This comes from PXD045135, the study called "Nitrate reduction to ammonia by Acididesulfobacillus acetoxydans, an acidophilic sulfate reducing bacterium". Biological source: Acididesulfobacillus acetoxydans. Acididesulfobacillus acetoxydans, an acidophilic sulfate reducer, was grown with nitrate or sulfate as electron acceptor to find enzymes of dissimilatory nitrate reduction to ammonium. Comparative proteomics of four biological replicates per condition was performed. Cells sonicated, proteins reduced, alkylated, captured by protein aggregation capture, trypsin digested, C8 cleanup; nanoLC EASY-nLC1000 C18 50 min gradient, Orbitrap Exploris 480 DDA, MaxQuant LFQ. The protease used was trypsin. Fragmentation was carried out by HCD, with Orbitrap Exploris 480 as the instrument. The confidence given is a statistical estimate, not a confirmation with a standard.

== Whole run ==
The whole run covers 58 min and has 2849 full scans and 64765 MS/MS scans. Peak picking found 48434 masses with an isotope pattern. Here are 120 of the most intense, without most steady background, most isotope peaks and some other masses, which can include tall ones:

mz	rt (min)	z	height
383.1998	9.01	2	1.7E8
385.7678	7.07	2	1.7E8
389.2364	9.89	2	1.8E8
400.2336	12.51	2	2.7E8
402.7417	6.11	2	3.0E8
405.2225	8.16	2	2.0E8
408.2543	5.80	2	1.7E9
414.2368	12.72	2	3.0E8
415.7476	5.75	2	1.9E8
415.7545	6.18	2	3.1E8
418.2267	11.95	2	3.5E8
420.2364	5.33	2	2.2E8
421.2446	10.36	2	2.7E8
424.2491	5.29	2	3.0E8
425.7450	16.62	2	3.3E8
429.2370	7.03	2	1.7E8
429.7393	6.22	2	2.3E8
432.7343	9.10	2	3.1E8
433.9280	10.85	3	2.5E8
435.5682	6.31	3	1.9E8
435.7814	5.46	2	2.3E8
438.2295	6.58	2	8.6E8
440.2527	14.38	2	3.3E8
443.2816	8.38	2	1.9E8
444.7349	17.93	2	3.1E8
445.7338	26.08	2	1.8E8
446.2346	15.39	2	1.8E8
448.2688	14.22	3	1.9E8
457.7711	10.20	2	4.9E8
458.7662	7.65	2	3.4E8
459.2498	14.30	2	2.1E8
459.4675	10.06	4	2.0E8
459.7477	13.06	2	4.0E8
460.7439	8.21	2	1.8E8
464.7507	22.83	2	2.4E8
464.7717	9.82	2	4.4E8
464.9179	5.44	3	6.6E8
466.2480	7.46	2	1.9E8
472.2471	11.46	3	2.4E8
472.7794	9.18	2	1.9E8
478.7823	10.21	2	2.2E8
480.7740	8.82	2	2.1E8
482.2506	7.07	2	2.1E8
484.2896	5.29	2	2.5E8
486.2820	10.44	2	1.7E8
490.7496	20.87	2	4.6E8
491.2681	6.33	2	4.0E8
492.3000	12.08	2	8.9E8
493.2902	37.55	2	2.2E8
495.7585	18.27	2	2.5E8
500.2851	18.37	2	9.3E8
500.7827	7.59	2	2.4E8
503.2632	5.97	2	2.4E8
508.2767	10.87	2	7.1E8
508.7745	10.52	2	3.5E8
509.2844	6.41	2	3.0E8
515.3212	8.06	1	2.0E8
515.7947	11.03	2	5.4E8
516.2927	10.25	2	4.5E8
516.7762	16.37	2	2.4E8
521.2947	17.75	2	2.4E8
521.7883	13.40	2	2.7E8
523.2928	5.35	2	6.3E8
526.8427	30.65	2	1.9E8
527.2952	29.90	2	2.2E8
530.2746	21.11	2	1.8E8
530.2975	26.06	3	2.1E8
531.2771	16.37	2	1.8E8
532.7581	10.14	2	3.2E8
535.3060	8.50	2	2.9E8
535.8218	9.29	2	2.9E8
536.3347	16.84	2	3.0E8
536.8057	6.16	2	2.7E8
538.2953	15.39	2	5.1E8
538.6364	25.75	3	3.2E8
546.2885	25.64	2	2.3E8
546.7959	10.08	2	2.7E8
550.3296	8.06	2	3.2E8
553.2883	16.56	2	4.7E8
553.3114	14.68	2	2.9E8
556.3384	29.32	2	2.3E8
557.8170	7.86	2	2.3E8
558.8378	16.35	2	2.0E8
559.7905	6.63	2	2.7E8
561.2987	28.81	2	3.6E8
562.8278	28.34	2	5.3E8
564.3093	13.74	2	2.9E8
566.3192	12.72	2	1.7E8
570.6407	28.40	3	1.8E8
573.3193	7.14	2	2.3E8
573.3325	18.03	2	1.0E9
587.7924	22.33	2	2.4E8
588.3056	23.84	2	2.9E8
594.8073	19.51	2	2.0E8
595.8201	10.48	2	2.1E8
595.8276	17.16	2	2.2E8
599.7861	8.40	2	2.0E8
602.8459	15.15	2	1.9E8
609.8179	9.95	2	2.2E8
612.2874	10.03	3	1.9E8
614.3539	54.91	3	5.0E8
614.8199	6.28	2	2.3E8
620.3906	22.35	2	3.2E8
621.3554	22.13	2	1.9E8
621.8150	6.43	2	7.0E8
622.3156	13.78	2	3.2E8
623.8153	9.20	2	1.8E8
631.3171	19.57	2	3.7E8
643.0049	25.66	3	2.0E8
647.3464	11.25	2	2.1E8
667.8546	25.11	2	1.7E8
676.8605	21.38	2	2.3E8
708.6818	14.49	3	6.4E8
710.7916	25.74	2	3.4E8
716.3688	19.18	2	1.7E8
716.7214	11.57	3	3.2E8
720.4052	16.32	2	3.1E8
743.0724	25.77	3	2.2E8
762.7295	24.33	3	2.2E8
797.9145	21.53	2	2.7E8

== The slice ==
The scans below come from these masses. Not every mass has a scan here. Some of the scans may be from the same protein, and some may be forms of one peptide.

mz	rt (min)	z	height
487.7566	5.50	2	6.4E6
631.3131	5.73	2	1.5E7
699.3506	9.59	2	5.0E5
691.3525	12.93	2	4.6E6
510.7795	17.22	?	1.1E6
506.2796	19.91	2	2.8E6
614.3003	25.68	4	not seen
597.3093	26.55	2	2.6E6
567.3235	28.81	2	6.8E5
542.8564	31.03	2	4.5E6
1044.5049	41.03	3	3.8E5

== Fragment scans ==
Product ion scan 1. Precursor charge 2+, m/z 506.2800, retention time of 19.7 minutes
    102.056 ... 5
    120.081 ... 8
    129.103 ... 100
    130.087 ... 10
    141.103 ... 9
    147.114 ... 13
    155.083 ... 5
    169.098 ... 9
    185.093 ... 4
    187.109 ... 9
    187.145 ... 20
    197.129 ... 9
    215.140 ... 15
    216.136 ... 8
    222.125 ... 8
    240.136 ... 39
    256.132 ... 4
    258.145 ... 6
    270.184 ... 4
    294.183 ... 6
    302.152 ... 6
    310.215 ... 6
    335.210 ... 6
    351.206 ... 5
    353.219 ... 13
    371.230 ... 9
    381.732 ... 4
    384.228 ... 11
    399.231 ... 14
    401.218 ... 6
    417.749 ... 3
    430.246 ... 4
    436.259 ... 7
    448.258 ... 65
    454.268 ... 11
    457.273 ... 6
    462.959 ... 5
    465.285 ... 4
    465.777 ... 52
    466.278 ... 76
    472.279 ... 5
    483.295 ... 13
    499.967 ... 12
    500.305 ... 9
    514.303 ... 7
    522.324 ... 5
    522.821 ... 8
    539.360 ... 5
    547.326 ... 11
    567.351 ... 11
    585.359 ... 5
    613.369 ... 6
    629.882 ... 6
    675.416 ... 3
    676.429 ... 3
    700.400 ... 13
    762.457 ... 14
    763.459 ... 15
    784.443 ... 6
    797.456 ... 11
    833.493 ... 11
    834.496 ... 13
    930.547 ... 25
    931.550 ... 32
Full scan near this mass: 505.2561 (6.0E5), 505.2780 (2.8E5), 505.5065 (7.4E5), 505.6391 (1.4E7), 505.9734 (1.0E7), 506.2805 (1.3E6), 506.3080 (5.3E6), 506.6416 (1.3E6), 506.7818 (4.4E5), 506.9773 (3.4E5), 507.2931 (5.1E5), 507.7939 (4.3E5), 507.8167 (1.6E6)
Suggested sequence: DVPSVLPER
Estimated probability: 0.90
Annotated peaks: immonium E = 102.056; a2 = 187.109; y7 2+ = 399.231; y3 = 401.218; y4 = 514.303; y5 = 613.369; y6 = 700.400; y7 = 797.456
Likely interfering peptide: EKITIPASKVPGFK, charge 3, m/z 505.64; its peaks: y1 = 147.114; b2 = 258.145; y2 = 294.183; y3 = 351.206; b3 = 371.230; y4 = 448.258; b4 = 472.279; y5 = 547.326; b5 = 585.359; y7 = 762.457; y8 = 833.493; y9 = 930.547

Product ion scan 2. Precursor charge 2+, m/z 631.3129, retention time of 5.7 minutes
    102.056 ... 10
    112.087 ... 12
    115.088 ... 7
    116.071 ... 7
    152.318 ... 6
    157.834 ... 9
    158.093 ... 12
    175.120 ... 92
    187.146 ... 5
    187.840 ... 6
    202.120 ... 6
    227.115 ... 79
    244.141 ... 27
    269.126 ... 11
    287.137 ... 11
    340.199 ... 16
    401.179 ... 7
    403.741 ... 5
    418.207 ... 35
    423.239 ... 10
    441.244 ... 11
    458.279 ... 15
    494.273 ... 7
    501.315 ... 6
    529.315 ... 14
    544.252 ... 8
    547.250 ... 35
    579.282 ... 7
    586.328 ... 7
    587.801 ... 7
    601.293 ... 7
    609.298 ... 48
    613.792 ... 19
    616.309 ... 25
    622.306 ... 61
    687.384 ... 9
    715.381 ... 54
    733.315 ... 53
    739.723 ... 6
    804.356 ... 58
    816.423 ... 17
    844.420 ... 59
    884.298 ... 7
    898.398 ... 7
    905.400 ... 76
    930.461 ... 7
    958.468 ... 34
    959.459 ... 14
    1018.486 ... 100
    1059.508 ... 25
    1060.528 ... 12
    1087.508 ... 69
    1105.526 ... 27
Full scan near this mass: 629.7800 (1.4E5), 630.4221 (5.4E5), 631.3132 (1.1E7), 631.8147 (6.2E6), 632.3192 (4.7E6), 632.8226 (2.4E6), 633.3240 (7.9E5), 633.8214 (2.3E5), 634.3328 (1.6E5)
Suggested sequence: SRLTAGEENER
Estimated probability: 0.99
Annotated peaks: immonium E = 102.056; immonium R-NH3 = 112.087; y1-NH3 = 158.093; y1 = 175.120; b2-NH3 = 227.115; b2 = 244.141; y2-NH3 = 287.137; b3-NH3 = 340.199; y3-NH3 = 401.179; y3 = 418.207; b4-NH3 = 441.244; b4 = 458.279; a5 = 501.315; b5 = 529.315; b10 2+ = 544.252; y4 = 547.250; y10-NH3 2+ = 579.282; b6 = 586.328; y10 2+ = 587.801; parent-H2O 2+ = 622.306; a7 = 687.384; b7 = 715.381; y6 = 733.315; y7 = 804.356; a8 = 816.423; b8 = 844.420; y8 = 905.400; b9 = 958.468; y9 = 1018.486; a10 = 1059.508; b10 = 1087.508

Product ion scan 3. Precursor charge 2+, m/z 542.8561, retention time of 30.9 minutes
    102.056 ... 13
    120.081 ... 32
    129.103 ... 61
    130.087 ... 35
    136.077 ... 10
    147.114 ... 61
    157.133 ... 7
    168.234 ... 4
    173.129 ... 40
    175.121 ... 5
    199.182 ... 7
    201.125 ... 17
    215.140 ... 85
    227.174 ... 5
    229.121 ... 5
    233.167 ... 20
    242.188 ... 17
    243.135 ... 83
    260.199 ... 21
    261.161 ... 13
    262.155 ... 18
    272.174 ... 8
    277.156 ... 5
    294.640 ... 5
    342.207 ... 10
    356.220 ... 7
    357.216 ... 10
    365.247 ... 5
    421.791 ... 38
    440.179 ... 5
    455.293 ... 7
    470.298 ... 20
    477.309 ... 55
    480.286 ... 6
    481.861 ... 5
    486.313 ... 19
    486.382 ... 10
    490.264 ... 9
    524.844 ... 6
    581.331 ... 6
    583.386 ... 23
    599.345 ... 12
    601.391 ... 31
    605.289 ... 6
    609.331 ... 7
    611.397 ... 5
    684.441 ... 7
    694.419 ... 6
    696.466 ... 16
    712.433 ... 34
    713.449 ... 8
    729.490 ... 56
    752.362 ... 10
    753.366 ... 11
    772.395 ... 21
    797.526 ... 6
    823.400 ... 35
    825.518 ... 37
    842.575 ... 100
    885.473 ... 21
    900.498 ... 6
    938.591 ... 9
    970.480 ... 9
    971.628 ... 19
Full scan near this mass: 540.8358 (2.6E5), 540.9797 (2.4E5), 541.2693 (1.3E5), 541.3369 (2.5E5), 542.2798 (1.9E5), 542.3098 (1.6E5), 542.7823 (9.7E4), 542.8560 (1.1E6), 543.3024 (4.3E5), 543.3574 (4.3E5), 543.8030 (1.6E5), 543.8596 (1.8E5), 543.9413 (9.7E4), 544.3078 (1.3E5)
Suggested sequence: LELKDLLLK
Estimated probability: 0.99
Annotated peaks: immonium E = 102.056; y1-H2O = 129.103; y1-NH3 = 130.087; y1 = 147.114; int. LL-CO = 199.182; int. DL-CO = 201.125; a2 = 215.140; int. LL = 227.174; int. DL = 229.121; y2-H2O = 242.188; b2 = 243.135; y2 = 260.199; int. DLL = 342.207; b3 = 356.220; int. LKD = 357.216; y6 2+ = 365.247; y7 2+ = 421.791; int. LKDL = 470.298; y8-H2O 2+ = 477.309; y8 2+ = 486.313; b5-H2O = 581.331; y5-H2O = 583.386; b5 = 599.345; y5 = 601.391; b6-H2O = 694.419; b6 = 712.433; y6 = 729.490; b7 = 825.518; y7 = 842.575; b8 = 938.591; y8 = 971.628
Likely interfering peptide: IFAFDIDSR, charge 2, m/z 542.28; its peaks: y1 = 175.121; b2 = 261.161; y2 = 262.155; y4 = 490.264; y5 = 605.289; y6 = 752.362; y7 = 823.400

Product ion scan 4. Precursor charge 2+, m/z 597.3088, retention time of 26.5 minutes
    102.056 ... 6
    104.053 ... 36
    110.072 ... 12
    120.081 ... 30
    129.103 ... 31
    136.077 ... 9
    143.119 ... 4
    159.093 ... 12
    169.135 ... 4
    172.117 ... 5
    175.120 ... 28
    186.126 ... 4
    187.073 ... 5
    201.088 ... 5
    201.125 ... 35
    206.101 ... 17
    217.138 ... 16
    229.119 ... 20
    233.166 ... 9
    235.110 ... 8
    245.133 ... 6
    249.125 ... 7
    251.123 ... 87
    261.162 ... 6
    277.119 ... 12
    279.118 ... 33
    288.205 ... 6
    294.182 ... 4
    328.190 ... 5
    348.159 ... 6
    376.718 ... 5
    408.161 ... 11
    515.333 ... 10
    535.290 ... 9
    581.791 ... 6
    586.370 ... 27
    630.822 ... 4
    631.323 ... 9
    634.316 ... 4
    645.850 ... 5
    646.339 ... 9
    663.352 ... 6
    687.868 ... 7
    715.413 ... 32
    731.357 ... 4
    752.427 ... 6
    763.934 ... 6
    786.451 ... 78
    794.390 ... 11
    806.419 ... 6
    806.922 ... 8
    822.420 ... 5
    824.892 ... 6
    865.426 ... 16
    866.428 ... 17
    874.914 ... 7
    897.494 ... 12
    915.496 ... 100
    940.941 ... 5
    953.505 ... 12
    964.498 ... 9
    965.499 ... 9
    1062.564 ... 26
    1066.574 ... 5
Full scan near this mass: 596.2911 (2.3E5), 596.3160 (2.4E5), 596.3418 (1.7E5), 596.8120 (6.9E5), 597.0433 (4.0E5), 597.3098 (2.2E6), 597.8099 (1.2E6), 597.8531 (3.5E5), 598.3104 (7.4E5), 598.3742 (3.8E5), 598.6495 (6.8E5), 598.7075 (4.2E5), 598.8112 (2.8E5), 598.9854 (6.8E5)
Suggested sequence: MFEAEANLIR
Estimated probability: 0.99
Annotated peaks: immonium E = 102.056; immonium M = 104.053; immonium F = 120.081; y1 = 175.120; int. EA = 201.088; int. FE-CO = 249.125; a2 = 251.123; int. FE = 277.119; b2 = 279.118; y2 = 288.205; int. FEA = 348.159; b3 = 408.161; y4 = 515.333; y5 = 586.370; y6 = 715.413; y7 = 786.451; y8 = 915.496; y9 = 1062.564
Likely interfering peptide: DIVAMQGPFSK, charge 2, m/z 596.81; its peaks: b2 = 229.119; b3 = 328.190; y5 = 535.290; y6 = 663.352; y7 = 794.390; y8 = 865.426; y9 = 964.498

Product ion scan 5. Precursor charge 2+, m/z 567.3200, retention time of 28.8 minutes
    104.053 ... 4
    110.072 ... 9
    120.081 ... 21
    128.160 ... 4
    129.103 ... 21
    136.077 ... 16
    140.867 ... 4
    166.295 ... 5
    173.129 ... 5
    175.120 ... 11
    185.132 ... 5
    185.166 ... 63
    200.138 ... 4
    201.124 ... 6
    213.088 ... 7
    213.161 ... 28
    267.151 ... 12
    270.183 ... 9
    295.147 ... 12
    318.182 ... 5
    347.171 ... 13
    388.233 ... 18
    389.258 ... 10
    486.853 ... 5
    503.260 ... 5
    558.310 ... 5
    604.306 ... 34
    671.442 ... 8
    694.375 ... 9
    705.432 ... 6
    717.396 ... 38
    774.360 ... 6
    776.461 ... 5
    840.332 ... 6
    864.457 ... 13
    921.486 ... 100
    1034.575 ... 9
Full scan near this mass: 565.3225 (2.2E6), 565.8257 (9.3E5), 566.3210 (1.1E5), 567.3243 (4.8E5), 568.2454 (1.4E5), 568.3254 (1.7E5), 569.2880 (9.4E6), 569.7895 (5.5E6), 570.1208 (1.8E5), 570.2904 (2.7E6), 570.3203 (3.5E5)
Suggested sequence: VLGFITDVGGR
Estimated probability: 0.99
Annotated peaks: immonium F = 120.081; y1 = 175.120; a2 = 185.166; b2 = 213.161; b3 = 270.183; int. LGF = 318.182; y4 = 388.233; y5 = 503.260; y6 = 604.306; y7 = 717.396; y8 = 864.457; y9 = 921.486; y10 = 1034.575

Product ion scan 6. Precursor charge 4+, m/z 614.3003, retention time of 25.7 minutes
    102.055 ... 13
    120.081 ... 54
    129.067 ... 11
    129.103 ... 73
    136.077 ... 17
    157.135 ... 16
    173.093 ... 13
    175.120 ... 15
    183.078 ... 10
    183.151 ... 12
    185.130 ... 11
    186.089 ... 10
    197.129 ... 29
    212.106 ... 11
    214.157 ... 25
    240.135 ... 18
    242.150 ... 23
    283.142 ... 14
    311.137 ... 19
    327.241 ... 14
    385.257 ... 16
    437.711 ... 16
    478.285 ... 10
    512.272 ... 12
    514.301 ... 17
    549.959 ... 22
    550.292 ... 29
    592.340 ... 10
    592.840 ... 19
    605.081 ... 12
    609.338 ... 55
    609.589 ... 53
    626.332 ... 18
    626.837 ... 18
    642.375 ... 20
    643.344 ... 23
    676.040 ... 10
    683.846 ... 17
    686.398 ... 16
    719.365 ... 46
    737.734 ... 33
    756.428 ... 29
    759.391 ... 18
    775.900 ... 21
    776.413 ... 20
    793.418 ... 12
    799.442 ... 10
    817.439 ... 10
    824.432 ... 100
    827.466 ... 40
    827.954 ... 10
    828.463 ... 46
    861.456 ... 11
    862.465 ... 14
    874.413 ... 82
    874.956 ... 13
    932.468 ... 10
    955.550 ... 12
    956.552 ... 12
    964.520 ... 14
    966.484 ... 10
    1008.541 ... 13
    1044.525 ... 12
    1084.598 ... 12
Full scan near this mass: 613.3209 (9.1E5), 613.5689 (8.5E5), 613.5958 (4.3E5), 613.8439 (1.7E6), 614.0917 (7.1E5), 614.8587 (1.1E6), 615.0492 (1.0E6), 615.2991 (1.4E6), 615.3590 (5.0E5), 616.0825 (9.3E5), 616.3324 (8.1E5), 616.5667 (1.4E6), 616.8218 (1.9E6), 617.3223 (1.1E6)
Suggested sequence: EAGAFNDTPLADLDSKDYAQRR via the M+1 peak
Estimated probability: 0.70
Alternative assignments: EAGAFN[Deamidated]DTPLADLDSKDYAQRR, probability 0.15
Annotated peaks for the leading candidate: a1 = 102.055; immonium F = 120.081; immonium Y = 136.077; a2 = 173.093; y1 = 175.120; b2-H2O = 183.078; b4-H2O = 311.137; y8 2+ = 512.272; y14 3+ = 549.959; y14 3+ iso1 = 550.292; y10 2+ = 626.332; y10 2+ iso1 = 626.837; y11 2+ = 683.846; y12 2+ = 719.365; y13 2+ = 775.900; y14 2+ = 824.432; y15 2+ = 874.956; y16 2+ = 932.468

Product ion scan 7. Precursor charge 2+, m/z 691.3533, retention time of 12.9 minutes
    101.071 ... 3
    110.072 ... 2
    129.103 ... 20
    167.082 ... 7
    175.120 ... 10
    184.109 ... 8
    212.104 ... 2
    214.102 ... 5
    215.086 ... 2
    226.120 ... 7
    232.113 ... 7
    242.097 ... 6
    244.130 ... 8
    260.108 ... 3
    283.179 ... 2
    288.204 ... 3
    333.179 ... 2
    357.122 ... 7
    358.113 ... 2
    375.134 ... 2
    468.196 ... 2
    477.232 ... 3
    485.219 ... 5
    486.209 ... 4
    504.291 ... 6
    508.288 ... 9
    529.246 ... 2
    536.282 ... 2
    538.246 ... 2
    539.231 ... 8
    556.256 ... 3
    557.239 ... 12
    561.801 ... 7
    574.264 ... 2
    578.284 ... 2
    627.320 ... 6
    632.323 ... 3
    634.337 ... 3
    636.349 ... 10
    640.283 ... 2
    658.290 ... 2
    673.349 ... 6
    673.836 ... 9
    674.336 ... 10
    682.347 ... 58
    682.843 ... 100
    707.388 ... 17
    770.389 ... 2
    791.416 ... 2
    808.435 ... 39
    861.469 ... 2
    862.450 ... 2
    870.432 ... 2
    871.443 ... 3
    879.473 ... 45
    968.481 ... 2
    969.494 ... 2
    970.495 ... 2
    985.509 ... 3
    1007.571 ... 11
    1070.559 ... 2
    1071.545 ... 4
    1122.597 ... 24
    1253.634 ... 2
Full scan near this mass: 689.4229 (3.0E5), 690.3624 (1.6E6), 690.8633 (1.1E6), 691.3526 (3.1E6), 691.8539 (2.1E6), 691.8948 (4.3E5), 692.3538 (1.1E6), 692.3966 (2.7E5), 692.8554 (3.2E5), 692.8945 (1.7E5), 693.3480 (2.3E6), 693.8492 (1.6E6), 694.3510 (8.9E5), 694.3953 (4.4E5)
Suggested sequence: QMDKATAQGYLR
Estimated probability: 0.99
Annotated peaks: a1 = 101.071; y1 = 175.120; a2 = 232.113; b2-H2O = 242.097; int. DK = 244.130; b2 = 260.108; y2 = 288.204; b3-H2O = 357.122; b3-NH3 = 358.113; b3 = 375.134; b4-H2O = 485.219; b4-NH3 = 486.209; y9 2+ = 504.291; y4 = 508.288; b5-H2O = 556.256; b5-NH3 = 557.239; y10 2+ = 561.801; b5 = 574.264; y11 2+ = 627.320; y5 = 636.349; b6-NH3 = 658.290; parent-H2O 2+ = 682.347; parent-NH3 2+ = 682.843; y6 = 707.388; y7-NH3 = 791.416; y7 = 808.435; y8-H2O = 861.469; y8-NH3 = 862.450; y8 = 879.473; y9 = 1007.571; y10 = 1122.597; y11 = 1253.634

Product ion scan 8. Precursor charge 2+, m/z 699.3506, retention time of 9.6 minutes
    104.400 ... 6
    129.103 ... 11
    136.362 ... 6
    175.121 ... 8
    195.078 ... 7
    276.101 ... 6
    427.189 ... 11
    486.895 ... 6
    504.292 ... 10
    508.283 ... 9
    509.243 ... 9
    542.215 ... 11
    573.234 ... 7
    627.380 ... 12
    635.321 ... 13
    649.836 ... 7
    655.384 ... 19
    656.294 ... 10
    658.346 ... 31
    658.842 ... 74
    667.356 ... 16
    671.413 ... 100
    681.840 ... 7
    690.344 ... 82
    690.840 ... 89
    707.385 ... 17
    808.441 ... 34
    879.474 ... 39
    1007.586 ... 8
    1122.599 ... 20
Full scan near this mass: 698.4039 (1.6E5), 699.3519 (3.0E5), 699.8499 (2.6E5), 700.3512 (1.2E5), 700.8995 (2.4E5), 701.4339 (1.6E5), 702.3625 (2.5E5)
Against scan 7, this peptide measures about 15.99 Da heavier. The peaks in common include that scan's y1, y4, y6, y7, y8, y9, y9 2+ and y10. Shifted by that mass, divided by the ion's charge: that scan's b2 to 276.101, y11 2+ to 635.321.
Suggested sequence: QM[Oxidation]DKATAQGYLR
Estimated probability: 0.99
Annotated peaks: y1 = 175.121; b2 = 276.101; y9 2+ = 504.292; y4 = 508.283; b5-NH3 = 573.234; y11 2+ = 635.321; parent-CH4SO 2+ = 667.356; parent-H2O 2+ = 690.344; parent-NH3 2+ = 690.840; y6 = 707.385; y7 = 808.441; y8 = 879.474; y9 = 1007.586; y10 = 1122.599

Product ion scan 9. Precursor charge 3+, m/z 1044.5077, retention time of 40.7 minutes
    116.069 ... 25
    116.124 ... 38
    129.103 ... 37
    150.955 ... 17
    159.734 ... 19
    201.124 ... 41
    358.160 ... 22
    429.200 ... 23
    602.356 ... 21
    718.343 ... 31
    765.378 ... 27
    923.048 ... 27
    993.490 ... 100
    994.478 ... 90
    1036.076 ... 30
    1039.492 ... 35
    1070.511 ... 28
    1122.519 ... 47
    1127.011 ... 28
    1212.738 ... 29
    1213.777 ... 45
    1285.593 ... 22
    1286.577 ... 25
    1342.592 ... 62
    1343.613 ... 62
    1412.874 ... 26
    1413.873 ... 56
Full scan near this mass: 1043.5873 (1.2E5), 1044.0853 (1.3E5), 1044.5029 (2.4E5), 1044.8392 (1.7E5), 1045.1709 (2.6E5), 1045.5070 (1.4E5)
Suggested sequence: DIEAVDRFNDKMIELGYEPMGEFGISR
Estimated probability: 0.90
Annotated peaks: a2 = 201.124; b3 = 358.160; b4 = 429.200; y7 = 765.378; y9 = 993.490; y10 = 1122.519; y11 = 1285.593; b11-NH3 = 1286.577; y12 = 1342.592; y23-NH3 2+ = 1343.613

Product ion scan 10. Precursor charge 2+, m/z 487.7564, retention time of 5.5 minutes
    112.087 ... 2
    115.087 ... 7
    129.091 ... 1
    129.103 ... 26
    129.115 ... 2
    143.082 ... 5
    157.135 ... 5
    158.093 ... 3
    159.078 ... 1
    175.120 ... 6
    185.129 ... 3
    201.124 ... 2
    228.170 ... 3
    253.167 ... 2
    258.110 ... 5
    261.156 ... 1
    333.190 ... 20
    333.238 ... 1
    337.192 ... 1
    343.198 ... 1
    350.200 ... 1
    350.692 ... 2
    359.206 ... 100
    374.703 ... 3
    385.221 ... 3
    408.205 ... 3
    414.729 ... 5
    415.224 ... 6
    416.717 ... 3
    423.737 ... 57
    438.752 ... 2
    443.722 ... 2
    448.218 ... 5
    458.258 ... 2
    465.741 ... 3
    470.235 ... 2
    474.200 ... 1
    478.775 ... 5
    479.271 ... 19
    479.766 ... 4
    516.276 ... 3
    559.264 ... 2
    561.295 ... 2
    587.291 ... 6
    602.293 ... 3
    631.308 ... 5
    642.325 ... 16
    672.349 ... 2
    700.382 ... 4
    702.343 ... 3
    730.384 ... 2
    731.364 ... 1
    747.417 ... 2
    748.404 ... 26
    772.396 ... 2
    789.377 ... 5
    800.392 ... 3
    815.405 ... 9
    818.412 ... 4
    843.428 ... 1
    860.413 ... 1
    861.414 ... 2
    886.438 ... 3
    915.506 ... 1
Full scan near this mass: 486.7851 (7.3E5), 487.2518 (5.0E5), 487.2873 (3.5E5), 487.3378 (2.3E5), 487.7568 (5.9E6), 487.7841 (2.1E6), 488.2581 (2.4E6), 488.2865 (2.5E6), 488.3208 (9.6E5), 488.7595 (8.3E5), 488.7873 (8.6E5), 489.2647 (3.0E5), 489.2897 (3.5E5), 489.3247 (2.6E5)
Suggested sequence: AADIRDTGR
Estimated probability: 0.99
Annotated peaks: immonium R-NH3 = 112.087; a2 = 115.087; immonium R = 129.115; b2 = 143.082; y1-NH3 = 158.093; int. TG = 159.078; y1 = 175.120; b3 = 258.110; y3 = 333.190; y6-H2O 2+ = 350.200; y6-NH3 2+ = 350.692; y6 2+ = 359.206; int. DIR = 385.221; y7-NH3 2+ = 408.205; y7 2+ = 416.717; y8-NH3 2+ = 443.722; y4 = 448.218; y5-NH3 = 587.291; b6 = 642.325; y6-NH3 = 700.382; a8 = 772.396; b8 = 800.392; y7-NH3 = 815.405; y8-NH3 = 886.438

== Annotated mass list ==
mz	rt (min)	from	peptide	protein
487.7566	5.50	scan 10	AADIRDTGR	Phosphoenolpyruvate-protein phosphotransferase (A0A8S0X198)
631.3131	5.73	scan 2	SRLTAGEENER	Phosphoenolpyruvate-protein phosphotransferase (A0A8S0X198)
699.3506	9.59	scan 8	QM[Oxidation]DKATAQGYLR	Nitroreductase family (A0A8S0XV88)
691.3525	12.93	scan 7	QMDKATAQGYLR	Nitroreductase family (A0A8S0XV88)
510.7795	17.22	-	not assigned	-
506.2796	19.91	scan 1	DVPSVLPER	Phosphoenolpyruvate-protein phosphotransferase (A0A8S0X198)
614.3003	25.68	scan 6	EAGAFNDTPLADLDSKDYAQRR via the M+1 peak (uncertain)	Nitroreductase family (A0A8S0XV88)
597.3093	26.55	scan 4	MFEAEANLIR	GrpB protein (A0A8S0Y3R3)
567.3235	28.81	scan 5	VLGFITDVGGR	Phosphoenolpyruvate-protein phosphotransferase (A0A8S0X198)
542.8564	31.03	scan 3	LELKDLLLK	Nitroreductase family (A0A8S0XV88)
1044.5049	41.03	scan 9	DIEAVDRFNDKMIELGYEPMGEFGISR	GrpB protein (A0A8S0Y3R3)

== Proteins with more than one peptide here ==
- Scans 1, 2, 5 and 10: 4 peptides of Phosphoenolpyruvate-protein phosphotransferase (DEACI_3834, A0A8S0X198). These scans cover residues 20-39, 122-130 and 171-181 of its 563 residues.
- Scans 3, 6, 7 and 8: 3 peptides of Nitroreductase family (DEACI_0747, A0A8S0XV88). These scans cover residues 96-129 and 192-200 of its 202 residues.
- Scans 4 and 9: 2 peptides of GrpB protein (DEACI_2916, A0A8S0Y3R3). These scans cover residues 15-24 and 59-85 of its 170 residues.